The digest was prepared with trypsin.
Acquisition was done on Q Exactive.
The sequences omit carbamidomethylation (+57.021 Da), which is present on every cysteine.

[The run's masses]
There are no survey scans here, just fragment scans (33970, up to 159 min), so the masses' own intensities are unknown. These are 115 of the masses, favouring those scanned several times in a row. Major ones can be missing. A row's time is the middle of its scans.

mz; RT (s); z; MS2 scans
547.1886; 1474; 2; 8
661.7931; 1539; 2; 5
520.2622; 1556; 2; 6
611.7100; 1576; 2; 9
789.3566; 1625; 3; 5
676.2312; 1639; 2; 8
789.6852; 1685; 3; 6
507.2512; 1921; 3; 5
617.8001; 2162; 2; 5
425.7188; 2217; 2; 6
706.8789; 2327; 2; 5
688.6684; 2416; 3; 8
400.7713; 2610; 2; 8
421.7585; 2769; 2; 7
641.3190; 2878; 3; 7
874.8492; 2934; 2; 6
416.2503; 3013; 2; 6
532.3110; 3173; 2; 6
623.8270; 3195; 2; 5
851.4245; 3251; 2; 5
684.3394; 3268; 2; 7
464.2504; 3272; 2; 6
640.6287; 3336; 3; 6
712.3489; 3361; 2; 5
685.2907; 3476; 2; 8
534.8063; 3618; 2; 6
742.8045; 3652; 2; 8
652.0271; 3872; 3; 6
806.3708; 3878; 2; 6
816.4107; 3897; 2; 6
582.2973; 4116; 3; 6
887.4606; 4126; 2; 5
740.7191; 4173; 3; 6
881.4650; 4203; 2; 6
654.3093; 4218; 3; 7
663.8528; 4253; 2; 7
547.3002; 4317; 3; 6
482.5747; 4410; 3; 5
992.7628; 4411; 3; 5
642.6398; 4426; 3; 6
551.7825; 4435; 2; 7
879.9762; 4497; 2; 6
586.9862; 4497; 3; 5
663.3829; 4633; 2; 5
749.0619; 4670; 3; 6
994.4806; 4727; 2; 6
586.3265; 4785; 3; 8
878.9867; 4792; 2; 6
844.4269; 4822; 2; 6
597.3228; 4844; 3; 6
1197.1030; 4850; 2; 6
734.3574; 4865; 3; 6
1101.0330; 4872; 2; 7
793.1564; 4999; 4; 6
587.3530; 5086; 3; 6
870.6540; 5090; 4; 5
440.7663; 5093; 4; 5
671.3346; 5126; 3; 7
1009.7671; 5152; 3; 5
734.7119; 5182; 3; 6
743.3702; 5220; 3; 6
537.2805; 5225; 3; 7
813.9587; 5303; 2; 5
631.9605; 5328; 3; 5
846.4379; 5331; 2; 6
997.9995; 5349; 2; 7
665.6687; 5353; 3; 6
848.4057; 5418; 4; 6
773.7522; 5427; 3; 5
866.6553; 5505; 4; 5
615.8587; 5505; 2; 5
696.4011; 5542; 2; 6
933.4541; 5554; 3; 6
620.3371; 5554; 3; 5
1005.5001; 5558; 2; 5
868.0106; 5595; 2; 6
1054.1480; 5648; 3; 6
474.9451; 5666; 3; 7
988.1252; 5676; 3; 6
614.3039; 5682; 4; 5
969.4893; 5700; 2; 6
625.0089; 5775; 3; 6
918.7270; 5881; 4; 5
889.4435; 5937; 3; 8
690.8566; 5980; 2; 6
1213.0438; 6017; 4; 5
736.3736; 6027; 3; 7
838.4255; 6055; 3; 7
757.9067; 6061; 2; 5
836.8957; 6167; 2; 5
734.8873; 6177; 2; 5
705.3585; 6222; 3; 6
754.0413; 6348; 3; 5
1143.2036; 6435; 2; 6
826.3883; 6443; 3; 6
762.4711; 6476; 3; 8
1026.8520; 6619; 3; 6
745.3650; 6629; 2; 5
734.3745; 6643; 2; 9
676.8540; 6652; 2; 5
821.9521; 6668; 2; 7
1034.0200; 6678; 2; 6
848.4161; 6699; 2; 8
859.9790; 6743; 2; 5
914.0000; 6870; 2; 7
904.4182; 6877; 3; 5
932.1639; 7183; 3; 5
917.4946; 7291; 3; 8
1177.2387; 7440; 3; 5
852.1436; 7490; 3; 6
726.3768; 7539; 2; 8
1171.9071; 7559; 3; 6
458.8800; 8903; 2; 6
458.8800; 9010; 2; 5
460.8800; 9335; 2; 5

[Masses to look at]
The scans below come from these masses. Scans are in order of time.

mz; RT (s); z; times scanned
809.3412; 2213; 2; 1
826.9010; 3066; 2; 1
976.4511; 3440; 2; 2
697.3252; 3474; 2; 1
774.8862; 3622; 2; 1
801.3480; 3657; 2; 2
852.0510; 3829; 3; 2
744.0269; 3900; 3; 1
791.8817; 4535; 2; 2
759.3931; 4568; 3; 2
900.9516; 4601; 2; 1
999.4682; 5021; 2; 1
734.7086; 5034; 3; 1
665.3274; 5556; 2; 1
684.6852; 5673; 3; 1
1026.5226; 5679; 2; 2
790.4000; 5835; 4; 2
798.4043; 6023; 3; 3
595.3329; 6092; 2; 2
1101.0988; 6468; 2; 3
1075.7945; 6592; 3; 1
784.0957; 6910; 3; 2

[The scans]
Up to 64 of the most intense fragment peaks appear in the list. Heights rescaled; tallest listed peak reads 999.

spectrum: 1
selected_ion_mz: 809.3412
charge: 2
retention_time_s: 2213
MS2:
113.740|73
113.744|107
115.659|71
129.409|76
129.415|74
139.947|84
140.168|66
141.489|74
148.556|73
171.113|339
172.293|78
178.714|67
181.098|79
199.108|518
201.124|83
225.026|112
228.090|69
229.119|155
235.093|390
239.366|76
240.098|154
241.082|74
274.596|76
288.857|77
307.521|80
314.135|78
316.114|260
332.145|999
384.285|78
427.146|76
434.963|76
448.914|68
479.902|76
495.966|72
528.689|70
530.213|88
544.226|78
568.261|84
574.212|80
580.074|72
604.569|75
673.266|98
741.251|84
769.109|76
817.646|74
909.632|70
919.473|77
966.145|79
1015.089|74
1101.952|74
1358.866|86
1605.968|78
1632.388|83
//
Assigned peaks: 332.15 y3, 235.09 y2, 316.11 int EEG, 229.12 b2, 673.27 b6, 201.12 a2, 544.23 b5, 314.14 y3-H2O
Best candidate: VEEGEEVEEQQPTD (prob. 0.90)

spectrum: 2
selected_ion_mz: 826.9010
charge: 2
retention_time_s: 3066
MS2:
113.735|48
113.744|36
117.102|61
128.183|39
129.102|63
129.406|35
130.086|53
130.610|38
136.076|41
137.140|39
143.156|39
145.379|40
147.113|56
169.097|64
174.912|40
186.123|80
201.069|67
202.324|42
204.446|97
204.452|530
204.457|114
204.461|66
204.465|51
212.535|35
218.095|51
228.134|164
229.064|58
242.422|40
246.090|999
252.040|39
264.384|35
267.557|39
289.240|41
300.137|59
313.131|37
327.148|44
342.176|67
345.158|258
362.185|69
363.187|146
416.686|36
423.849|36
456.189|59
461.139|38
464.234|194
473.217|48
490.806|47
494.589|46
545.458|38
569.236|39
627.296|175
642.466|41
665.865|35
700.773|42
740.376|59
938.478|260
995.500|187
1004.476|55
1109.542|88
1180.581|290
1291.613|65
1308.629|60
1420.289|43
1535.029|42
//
Assigned peaks: 246.09 b2, 1180.58 y11, 938.48 y8, 345.16 b3, 464.23 y4, 995.50 y9, 627.30 y5, 228.13 int VQ, 363.19 y3, 1109.54 y10, 342.18 int NVQ, 1291.61 y12-NH3, 129.10 y1-H2O, 1308.63 y12, 740.38 y6, 456.19 b4-NH3, 229.06 b2-NH3, 147.11 y1, 130.09 y1-NH3, 218.10 a2, 473.22 b4, 327.15 b3-H2O, 136.08 Y immonium
Best candidate: MNVQANGPTLYTSEK (prob. 0.99)

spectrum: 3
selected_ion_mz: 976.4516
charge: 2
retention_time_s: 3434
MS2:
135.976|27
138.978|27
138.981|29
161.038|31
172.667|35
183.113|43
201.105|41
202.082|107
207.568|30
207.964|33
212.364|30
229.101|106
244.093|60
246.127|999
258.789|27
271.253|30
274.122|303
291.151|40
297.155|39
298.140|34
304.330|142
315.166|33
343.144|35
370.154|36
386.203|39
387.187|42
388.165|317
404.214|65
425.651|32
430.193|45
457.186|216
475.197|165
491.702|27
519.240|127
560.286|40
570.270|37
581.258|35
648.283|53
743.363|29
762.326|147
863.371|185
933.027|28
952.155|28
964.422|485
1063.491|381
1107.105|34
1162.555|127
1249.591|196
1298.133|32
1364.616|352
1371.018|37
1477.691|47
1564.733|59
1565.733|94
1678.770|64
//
Assigned peaks: 246.13 a2, 964.42 y8, 1063.49 y9, 1364.62 y12, 388.17 b3, 274.12 b2, 457.19 b4-H2O, 1249.59 y11, 863.37 y7, 475.20 b4, 762.33 y6, 519.24 y4, 1162.56 y10, 202.08 int NS, 1565.73 y14 isotope, 404.21 y3, 1678.77 y15, 244.09 int NE, 1564.73 y14, 648.28 y5, 1477.69 y13, 430.19 int NSLD, 387.19 y3-NH3, 386.20 y3-H2O, 297.16 int INS-H2O, 570.27 b5-H2O, 370.15 b3-H2O, 315.17 int INS
Best candidate: CINSLDSVVTTNEDQEK (prob. 0.99)

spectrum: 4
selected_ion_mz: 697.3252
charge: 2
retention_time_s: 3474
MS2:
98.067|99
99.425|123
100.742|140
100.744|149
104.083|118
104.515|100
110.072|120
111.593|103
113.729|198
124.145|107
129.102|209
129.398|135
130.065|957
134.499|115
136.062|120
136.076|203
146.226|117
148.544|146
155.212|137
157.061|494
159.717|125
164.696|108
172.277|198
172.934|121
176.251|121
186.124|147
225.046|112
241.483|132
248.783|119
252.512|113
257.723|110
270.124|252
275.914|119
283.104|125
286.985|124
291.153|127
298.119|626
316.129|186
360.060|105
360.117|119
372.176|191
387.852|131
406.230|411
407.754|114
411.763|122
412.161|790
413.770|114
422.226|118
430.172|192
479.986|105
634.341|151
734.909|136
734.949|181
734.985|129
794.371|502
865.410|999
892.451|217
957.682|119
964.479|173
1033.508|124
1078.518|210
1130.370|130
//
Assigned peaks: 865.41 y8, 412.16 b3-H2O, 298.12 b2-H2O, 794.37 y7, 406.23 y4, 1078.52 y10, 129.10 y1-H2O, 430.17 b3, 316.13 b2, 964.48 y9, 634.34 y6
Best candidate: EWNVACVETSAK (prob. 0.99)

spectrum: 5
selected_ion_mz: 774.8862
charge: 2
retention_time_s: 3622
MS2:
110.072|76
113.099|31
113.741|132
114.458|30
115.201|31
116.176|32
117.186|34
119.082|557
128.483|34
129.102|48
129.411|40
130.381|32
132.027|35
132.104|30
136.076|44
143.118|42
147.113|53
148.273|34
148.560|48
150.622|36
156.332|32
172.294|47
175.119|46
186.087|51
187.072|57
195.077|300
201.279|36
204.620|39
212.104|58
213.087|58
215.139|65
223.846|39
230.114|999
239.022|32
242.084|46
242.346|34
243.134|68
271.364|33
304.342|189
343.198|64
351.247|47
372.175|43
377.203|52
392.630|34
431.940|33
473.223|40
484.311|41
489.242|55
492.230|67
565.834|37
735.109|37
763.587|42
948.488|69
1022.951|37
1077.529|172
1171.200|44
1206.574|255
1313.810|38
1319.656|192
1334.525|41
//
Assigned peaks: 230.11 b2, 1206.57 y10, 1319.66 y11, 1077.53 y9, 948.49 y8, 243.13 int IE, 492.23 y4, 215.14 int IE-CO, 343.20 b3, 212.10 b2-H2O, 213.09 b2-NH3, 147.11 y1, 377.20 y3, 129.10 y1-H2O, 372.18 int IEE, 473.22 int IEET
Best candidate: TQIEETVE[Methyl]IDTEK (prob. 0.80); else TQIEETVEID[Methyl]TEK (prob. 0.05); else none of these (prob. 0.15)

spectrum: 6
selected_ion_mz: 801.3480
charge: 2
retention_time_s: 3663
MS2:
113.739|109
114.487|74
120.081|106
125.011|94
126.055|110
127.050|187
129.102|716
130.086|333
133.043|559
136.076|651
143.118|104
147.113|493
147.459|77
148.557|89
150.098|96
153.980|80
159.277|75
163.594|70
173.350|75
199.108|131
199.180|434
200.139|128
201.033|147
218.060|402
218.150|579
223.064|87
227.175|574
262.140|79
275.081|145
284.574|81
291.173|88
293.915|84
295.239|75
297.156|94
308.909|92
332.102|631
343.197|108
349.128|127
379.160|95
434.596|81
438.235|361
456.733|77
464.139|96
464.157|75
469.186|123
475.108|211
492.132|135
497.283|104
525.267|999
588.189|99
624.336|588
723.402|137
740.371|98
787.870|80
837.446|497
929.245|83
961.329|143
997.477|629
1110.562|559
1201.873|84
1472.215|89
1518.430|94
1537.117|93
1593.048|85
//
Assigned peaks: 525.27 y5, 129.10 y1-H2O, 136.08 Y immonium, 332.10 b3, 997.48 y9, 624.34 y6, 218.15 y2, 133.04 a1, 1110.56 y10, 837.45 y8, 147.11 y1, 218.06 b2, 438.24 y4, 130.09 y1-NH3, 475.11 b4-NH3, 275.08 int NC, 961.33 b8-NH3, 723.40 y7, 492.13 b4, 200.14 y2-H2O, 343.20 int VVSG, 588.19 b5-NH3, 464.14 a4, 379.16 int SGYA
Best candidate: CGNCLCNVVSGYAK (prob. 0.99)

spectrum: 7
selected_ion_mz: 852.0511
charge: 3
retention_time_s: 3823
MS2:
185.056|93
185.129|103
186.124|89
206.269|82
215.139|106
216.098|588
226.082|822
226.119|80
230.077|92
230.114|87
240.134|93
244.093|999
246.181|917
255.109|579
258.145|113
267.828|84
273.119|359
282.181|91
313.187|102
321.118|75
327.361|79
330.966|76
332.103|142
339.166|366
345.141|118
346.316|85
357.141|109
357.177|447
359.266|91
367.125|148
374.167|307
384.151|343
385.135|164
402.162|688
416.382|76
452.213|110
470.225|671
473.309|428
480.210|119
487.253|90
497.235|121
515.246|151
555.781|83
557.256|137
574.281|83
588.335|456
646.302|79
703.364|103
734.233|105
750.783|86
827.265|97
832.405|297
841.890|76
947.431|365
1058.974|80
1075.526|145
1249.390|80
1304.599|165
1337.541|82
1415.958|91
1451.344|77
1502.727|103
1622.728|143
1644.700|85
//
Assigned peaks: 244.09 int NE, 246.18 y2, 226.08 int NE-H2O, 402.16 b4, 216.10 int TN, 255.11 b3-H2O, 588.34 y5, 357.18 int NEL, 473.31 y4, 339.17 int NEL-H2O, 947.43 y8, 273.12 b3, 384.15 b4-H2O, 374.17 a4, 832.41 y7, 1304.60 y11, 385.14 b4-NH3, 515.25 b5, 1075.53 y9, 1622.73 y14, 332.10 int CGN, 497.24 b5-H2O, 345.14 int TNE, 258.15 int LSG, 703.36 y6, 240.13 int LSG-H2O, 230.08 int ND, 359.27 y3, 487.25 a5
Best candidate: GTNELSGLCGNFNDKDEDDNIVK (prob. 0.99)

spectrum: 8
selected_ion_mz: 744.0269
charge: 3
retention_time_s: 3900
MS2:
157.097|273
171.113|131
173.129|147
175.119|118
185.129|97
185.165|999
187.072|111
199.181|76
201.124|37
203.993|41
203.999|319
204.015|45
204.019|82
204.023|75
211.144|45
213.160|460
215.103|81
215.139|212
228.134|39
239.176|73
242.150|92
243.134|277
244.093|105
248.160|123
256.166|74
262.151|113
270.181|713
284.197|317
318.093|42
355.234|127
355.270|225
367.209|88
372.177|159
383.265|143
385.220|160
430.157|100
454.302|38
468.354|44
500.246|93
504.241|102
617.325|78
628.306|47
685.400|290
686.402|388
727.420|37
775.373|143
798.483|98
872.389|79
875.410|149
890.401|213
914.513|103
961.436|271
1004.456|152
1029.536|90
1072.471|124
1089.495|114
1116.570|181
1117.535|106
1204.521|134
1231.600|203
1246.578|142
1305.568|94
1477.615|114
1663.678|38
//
Assigned peaks: 185.17 a2, 270.18 b3, 213.16 b2, 284.20 int GLL, 157.10 int VG, 961.44 y8, 355.27 a4, 890.40 y7, 385.22 y3, 383.27 b4, 775.37 y6, 1204.52 y10, 171.11 int GL, 355.23 int GLLA, 1072.47 y9-NH3, 248.16 y2, 1477.62 y13, 1089.50 y9, 187.07 int GE, 244.09 int DQ, 430.16 int DQAD, 185.13 int LA, 1305.57 y11, 500.25 y4, 242.15 int LAG, 367.21 y3-H2O, 872.39 y7-H2O, 628.31 y5, 1663.68 y15
Best candidate: LVGLLAGEGDTDQADFQDHTK (prob. 0.99)
Further peaks fit a co-eluting peptide: IEELEEELEAER, 2+, precursor 744.86. Ions: 175.12 y1, 243.13 b2, 372.18 b3, 504.24 y4, 617.33 y5, 875.41 y7, 1004.46 y8, 1117.54 y9, 1246.58 y10

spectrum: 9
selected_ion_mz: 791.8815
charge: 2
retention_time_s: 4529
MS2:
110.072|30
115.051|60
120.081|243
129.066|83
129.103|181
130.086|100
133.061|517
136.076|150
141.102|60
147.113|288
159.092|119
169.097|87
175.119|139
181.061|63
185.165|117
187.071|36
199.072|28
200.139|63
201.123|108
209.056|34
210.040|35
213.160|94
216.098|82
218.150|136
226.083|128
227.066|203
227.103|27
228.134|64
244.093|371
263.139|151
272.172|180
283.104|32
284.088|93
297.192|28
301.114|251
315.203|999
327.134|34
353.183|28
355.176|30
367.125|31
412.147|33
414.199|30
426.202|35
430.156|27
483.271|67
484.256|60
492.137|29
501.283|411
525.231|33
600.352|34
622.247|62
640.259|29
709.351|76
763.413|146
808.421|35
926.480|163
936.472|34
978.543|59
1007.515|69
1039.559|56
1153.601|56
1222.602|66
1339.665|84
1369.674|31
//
Assigned peaks: 315.20 y3, 501.28 y4, 244.09 b2, 147.11 y1, 301.11 b3, 227.07 b2-NH3, 129.10 y1-H2O, 926.48 y7, 263.14 int YV, 136.08 Y immonium, 763.41 y6, 218.15 y2, 226.08 b2-H2O, 159.09 W immonium, 201.12 y2-NH3, 130.09 y1-NH3, 284.09 b3-NH3, 169.10 int PA, 1339.67 y11, 216.10 a2, 483.27 y4-H2O, 228.13 int NL, 200.14 y2-H2O, 141.10 int PA-CO, 484.26 y4-NH3, 1153.60 y9, 1039.56 y8, 187.07 int GE, 426.20 int YYV, 600.35 y5, 327.13 int YY, 412.15 b4-H2O, 283.10 b3-H2O, 355.18 int WPA, 414.20 int GENL, 640.26 b6-NH3, 297.19 y3-H2O, 430.16 b4
Best candidate: DQGENLYYVWPAK (prob. 0.99)

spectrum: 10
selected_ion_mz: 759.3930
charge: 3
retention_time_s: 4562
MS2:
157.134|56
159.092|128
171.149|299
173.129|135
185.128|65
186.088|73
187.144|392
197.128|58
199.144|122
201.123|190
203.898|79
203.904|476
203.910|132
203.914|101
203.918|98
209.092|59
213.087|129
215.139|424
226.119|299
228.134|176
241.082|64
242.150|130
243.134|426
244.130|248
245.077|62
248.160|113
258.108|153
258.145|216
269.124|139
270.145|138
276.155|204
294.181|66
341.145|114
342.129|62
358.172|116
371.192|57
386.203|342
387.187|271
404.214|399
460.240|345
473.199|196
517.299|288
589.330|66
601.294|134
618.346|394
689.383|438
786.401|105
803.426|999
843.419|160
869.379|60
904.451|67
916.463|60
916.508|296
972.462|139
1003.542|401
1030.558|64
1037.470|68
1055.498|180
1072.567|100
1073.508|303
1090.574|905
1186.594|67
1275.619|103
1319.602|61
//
Assigned peaks: 803.43 y7, 1090.57 y10, 689.38 y6, 243.13 int LE, 215.14 int TI, 1003.54 y9, 404.21 y3, 618.35 y5, 187.14 int TI-CO, 386.20 y3-H2O, 1073.51 b9, 226.12 b2-H2O, 916.51 y8, 517.30 y4, 387.19 y3-NH3, 244.13 b2, 258.15 y2-H2O, 276.16 y2, 473.20 b4, 201.12 int IS, 1055.50 b9-H2O, 228.13 int LN, 843.42 b7, 258.11 int QE, 972.46 b8, 173.13 int IS-CO, 601.29 b5, 242.15 int IQ, 358.17 b3, 341.15 b3-NH3, 786.40 y7-NH3, 1072.57 y10-H2O, 186.09 int NA, 1186.59 b10, 197.13 int TI-H2O, 371.19 int IQE
Best candidate: DKNDKLEETISSLNATIQEK (prob. 0.99)

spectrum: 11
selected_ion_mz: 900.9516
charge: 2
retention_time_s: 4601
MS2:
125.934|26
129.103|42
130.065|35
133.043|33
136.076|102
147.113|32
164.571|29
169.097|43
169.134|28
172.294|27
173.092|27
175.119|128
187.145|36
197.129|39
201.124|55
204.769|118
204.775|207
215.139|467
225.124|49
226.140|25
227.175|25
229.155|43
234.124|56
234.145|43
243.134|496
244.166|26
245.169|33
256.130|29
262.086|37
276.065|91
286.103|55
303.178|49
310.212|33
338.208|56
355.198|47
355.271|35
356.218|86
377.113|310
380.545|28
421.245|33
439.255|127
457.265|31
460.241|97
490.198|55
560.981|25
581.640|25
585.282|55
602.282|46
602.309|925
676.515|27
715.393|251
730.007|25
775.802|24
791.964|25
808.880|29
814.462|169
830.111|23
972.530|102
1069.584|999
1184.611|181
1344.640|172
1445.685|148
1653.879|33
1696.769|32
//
Assigned peaks: 1069.58 y10, 602.31 y5, 243.13 b2, 215.14 a2, 377.11 int TCD, 715.39 y6, 1184.61 y11, 1344.64 y12, 814.46 y7, 1445.69 y13, 175.12 y1, 439.26 b4-H2O, 972.53 y9, 276.07 int CD, 356.22 b3, 338.21 b3-H2O, 585.28 y5-NH3, 490.20 int ITCD, 303.18 y2, 225.12 b2-H2O, 355.20 int PASV, 169.10 int PA, 262.09 int TC, 133.04 C(cam) immonium, 310.21 int VIP, 457.27 b4, 256.13 int PAS, 227.18 int LI
Best candidate: ELITCDPASVIPMAQR (prob. 0.99)

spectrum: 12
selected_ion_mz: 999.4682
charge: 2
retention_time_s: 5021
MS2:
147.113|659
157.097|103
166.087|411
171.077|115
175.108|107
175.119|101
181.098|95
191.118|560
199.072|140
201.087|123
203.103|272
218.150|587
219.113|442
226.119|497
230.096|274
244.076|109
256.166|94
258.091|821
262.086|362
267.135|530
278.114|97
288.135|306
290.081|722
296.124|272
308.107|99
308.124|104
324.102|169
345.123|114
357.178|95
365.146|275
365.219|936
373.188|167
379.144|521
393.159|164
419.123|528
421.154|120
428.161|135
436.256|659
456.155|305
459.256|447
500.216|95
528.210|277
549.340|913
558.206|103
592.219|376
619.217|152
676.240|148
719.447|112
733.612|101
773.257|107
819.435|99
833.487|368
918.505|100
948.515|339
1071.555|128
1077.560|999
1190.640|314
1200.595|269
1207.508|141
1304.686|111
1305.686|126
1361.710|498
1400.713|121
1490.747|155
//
Assigned peaks: 1077.56 y10, 365.22 y3, 549.34 y5, 290.08 int CE, 147.11 y1, 436.26 y4, 218.15 y2, 191.12 a2, 419.12 int CEE, 379.14 b3, 1361.71 y13, 219.11 b2, 833.49 y8, 262.09 int CE-CO, 948.52 y9, 1190.64 y11, 1490.75 y14, 619.22 b5-H2O, 676.24 b6-H2O, 1305.69 y12 isotope, 719.45 y7, 1304.69 y12, 308.11 int FC, 357.18 int NIE
Best candidate: AFCEEGNIEDNGILAFAK (prob. 0.99)

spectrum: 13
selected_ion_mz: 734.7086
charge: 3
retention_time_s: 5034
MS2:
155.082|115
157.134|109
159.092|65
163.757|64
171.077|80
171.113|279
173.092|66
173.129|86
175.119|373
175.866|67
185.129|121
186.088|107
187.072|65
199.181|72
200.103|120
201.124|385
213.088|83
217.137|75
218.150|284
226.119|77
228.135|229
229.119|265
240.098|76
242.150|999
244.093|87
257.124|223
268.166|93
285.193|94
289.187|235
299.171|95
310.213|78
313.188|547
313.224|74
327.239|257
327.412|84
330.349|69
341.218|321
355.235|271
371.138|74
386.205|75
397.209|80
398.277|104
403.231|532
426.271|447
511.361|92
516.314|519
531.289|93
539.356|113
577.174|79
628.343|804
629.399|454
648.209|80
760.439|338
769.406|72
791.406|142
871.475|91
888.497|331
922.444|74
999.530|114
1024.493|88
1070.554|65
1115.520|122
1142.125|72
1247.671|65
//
Assigned peaks: 242.15 b3, 313.19 int GAIA, 403.23 y4, 516.31 y5, 629.40 y6, 426.27 b5, 201.12 y2-NH3, 760.44 y7, 888.50 y8, 341.22 int LLN, 218.15 y2, 171.11 b2, 355.24 b4, 327.24 a4, 289.19 y3, 228.14 int LN, 257.12 int QQ, 1115.52 b12, 185.13 int AI, 200.10 int AQ, 999.53 y9-NH3, 539.36 b6, 157.13 int AI-CO, 186.09 int NA, 398.28 a5, 299.17 int LNA, 511.36 a6, 871.48 y8-NH3, 386.21 y4-NH3, 187.07 int DA
Best candidate: LGAIALGSDDSDAQQMLLNAAK (prob. 0.99)

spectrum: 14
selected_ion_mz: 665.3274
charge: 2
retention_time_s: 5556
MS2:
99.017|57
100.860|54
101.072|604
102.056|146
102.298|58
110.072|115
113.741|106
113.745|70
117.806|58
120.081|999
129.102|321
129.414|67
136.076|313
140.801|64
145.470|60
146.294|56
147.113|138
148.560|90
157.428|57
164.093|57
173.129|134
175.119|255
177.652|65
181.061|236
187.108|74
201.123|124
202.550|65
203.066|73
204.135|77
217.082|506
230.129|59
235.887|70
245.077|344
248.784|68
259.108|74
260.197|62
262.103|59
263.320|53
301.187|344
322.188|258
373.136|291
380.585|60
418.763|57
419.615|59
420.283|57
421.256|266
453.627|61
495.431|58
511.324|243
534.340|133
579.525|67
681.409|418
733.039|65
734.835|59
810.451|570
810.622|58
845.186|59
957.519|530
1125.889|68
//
Assigned peaks: 120.08 F immonium, 101.07 Q immonium, 810.45 y6, 957.52 y7, 217.08 a2, 681.41 y5, 245.08 b2, 373.14 b3, 421.26 y3, 322.19 y2, 175.12 y1, 102.06 E immonium, 534.34 y4
Best candidate: DEQFEFIVFR (prob. 0.99)

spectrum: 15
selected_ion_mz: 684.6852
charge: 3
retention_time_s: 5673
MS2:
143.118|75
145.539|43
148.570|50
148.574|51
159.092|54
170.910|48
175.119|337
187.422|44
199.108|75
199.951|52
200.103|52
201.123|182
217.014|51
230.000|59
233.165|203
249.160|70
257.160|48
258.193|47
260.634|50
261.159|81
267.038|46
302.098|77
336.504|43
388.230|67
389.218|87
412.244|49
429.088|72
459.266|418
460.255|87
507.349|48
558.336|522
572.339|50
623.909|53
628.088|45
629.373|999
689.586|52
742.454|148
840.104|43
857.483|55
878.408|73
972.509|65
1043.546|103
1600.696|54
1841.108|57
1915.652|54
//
Assigned peaks: 629.37 y6, 558.34 y5, 459.27 y4, 175.12 y1, 233.17 a2, 201.12 int SL, 742.45 y7, 1043.55 y10, 389.22 b3, 460.26 b4, 261.16 b2, 302.10 int ADD, 878.41 b8-H2O, 388.23 y3, 972.51 y9, 857.48 y8, 200.10 int QA, 257.16 y2-NH3
Best candidate: FLQAFSDSLADDIAVANVR (prob. 0.99)

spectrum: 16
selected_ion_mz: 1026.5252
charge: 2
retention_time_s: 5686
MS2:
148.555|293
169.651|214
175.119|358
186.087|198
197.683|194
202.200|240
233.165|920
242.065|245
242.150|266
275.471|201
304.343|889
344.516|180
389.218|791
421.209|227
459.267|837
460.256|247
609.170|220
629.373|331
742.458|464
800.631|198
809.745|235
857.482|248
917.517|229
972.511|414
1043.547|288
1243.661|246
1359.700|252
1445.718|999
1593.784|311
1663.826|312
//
The same neutral mass as scan 15, at another charge and at about the same time. Shared peaks include scan 15's b4, y1, y4, y6, y7, y8, y9 and y10.
Assigned peaks: 1445.72 y14, 233.17 a2, 459.27 y4, 389.22 b3, 742.46 y7, 972.51 y9, 175.12 y1, 629.37 y6, 1663.83 y16, 1593.78 b15, 1043.55 y10, 242.15 int LQ, 857.48 y8, 460.26 b4, 1243.66 y12, 186.09 int AN
Best candidate: FLQAFSDSLADDIAVANVR (prob. 0.99)

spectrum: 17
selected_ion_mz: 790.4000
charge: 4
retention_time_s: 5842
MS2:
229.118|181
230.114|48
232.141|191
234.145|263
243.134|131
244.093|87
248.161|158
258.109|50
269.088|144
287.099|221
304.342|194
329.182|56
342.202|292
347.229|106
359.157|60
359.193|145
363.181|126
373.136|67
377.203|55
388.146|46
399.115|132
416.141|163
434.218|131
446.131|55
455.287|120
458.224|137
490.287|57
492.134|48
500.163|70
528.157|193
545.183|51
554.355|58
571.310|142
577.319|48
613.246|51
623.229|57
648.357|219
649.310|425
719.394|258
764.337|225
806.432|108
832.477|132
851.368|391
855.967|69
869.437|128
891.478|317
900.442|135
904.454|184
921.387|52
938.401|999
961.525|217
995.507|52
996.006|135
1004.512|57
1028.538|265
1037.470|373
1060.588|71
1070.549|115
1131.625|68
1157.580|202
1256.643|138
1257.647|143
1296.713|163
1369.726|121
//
Assigned peaks: 719.39 y7, 648.36 y6, 961.53 y9, 248.16 y2, 359.19 y3-H2O, 571.31 b5, 458.22 b4, 900.44 b8, 832.48 y8, 1060.59 y10, 1131.63 y11, 490.29 y4, 329.18 b3, 377.20 y3, 995.51 b9-H2O
Best candidate: VTQEISNQISYSTTTSESAAVEIASAIETK (prob. 0.90)

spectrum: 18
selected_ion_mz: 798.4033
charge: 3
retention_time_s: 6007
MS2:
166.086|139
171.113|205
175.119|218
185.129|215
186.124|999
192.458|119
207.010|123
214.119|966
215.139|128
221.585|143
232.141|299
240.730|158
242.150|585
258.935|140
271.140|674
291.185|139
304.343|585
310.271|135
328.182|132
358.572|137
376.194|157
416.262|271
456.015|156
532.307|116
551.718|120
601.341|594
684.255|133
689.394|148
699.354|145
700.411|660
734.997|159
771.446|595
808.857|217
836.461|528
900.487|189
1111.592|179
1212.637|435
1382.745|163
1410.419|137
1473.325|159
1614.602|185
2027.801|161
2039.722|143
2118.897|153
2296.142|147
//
Assigned peaks: nothing assigned
Best candidate: unidentified

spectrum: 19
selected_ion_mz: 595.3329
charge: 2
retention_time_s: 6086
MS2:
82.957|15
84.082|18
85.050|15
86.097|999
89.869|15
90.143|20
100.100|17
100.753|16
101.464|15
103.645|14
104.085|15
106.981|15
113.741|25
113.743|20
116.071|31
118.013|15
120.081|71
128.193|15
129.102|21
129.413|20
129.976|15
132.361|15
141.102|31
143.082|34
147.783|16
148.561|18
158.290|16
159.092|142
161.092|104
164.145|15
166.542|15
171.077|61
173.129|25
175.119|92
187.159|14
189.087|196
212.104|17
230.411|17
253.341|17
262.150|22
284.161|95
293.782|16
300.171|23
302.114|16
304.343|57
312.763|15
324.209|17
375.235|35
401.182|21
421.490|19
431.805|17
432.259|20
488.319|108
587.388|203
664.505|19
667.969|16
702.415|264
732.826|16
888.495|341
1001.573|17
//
Assigned peaks: 86.10 L/I immonium, 888.50 y7, 702.42 y6, 587.39 y5, 189.09 b2, 159.09 W immonium, 488.32 y4, 161.09 a2, 284.16 b3-H2O, 175.12 y1, 171.08 b2-H2O, 375.24 y3, 300.17 int IW, 262.15 y2, 401.18 int WDV, 1001.57 y8, 302.11 int WD
Best candidate: TSIWDVLLSR (prob. 0.99)

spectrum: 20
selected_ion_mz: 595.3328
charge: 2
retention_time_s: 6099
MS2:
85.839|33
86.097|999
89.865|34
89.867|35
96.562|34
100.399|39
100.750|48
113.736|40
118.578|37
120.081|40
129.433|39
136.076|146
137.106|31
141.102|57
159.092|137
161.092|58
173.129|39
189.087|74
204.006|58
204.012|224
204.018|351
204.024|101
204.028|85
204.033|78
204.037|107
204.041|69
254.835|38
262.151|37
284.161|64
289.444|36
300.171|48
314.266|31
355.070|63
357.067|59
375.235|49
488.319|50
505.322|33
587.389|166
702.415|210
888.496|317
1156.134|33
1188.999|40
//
Same precursor as scan 19 and at about the same time. Recurring here: scan 19's b2, y2, y3, y4, y5, y6 and y7.
Assigned peaks: 86.10 L/I immonium, 888.50 y7, 702.42 y6, 587.39 y5, 159.09 W immonium, 189.09 b2, 284.16 b3-H2O, 161.09 a2, 488.32 y4, 375.24 y3, 300.17 int IW, 262.15 y2
Best candidate: TSIWDVLLSR (prob. 0.99)

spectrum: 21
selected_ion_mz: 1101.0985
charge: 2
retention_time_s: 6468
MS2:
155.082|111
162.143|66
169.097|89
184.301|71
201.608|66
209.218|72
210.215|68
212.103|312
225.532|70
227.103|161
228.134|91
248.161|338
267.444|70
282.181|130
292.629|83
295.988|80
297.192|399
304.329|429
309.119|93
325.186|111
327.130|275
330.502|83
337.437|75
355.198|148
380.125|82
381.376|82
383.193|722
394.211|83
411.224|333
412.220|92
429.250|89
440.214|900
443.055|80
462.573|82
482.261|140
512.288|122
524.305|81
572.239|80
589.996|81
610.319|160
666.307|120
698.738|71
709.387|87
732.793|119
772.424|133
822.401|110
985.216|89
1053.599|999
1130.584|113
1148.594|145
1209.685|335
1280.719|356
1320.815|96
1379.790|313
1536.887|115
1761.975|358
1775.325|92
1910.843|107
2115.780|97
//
Assigned peaks: 1053.60 y9, 440.21 b5, 383.19 int PGLD, 297.19 a4, 1761.98 y17, 1280.72 y12, 248.16 y2, 1209.69 y11, 411.22 y3, 1379.79 y13, 212.10 b3, 227.10 int PE, 1148.59 b13, 482.26 int PEGVV, 772.42 y6, 282.18 int PAL, 666.31 b7, 1130.58 b13-H2O, 155.08 b2, 325.19 b4, 822.40 b9, 412.22 a5, 228.13 int VAG, 169.10 int PA, 429.25 int PALF, 524.31 y4
Best candidate: GPGLDPEGVVAGVPALFTIYTK (prob. 0.75); else none of these (prob. 0.25)

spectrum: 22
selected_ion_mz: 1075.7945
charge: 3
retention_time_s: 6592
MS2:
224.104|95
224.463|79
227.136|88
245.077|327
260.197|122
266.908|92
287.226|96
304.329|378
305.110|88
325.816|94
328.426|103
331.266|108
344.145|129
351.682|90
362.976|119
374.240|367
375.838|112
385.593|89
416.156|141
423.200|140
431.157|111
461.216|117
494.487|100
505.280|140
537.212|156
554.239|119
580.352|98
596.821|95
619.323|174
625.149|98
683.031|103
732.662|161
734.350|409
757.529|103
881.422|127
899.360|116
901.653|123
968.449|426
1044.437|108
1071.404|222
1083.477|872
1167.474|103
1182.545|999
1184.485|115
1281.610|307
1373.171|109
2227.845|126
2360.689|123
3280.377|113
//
Assigned peaks: 1182.55 y10, 1083.48 y9, 968.45 y8, 734.35 y6, 374.24 y3, 245.08 int DE, 1281.61 y11, 1071.40 b11, 619.32 y5, 537.21 b6-NH3, 416.16 int NWD, 505.28 y4, 423.20 b5, 344.15 int DEV, 881.42 y7, 260.20 y2, 554.24 b6, 899.36 b9, 1184.49 b12, 431.16 int WDE
Best candidate: NGPPGMDTEGDIESNWDEVVDSFDNMNLK (prob. 0.99)

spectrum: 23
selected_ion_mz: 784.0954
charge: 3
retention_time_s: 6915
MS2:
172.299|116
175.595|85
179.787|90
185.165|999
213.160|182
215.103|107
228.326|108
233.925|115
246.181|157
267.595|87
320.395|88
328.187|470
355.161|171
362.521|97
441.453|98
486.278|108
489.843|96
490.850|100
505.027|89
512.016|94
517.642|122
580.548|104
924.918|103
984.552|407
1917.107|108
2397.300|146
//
Assigned peaks: 185.17 a2, 328.19 b3, 984.55 y8, 213.16 b2, 246.18 y2, 215.10 int DV
Best candidate: VLDVSAITEYFKPLNDWLVK (prob. 0.60); else none of these (prob. 0.40)

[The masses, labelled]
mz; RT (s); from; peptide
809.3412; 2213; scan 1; VEEGEEVEEQQPTD
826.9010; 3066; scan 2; MNVQANGPTLYTSEK
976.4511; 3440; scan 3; CINSLDSVVTTNEDQEK
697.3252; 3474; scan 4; EWNVACVETSAK
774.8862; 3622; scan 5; TQIEETVE[Methyl]IDTEK (site uncertain)
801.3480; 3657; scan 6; CGNCLCNVVSGYAK
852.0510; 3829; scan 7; GTNELSGLCGNFNDKDEDDNIVK
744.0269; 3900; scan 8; LVGLLAGEGDTDQADFQDHTK
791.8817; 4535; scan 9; DQGENLYYVWPAK
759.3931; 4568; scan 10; DKNDKLEETISSLNATIQEK
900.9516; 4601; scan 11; ELITCDPASVIPMAQR
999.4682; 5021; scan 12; AFCEEGNIEDNGILAFAK
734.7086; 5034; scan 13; LGAIALGSDDSDAQQMLLNAAK
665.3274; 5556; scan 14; DEQFEFIVFR
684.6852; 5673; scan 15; FLQAFSDSLADDIAVANVR
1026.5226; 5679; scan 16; FLQAFSDSLADDIAVANVR
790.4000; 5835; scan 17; VTQEISNQISYSTTTSESAAVEIASAIETK
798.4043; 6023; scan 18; unassigned
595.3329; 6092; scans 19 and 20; TSIWDVLLSR
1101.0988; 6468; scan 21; GPGLDPEGVVAGVPALFTIYTK (uncertain)
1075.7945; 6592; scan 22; NGPPGMDTEGDIESNWDEVVDSFDNMNLK
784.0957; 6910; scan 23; VLDVSAITEYFKPLNDWLVK (uncertain)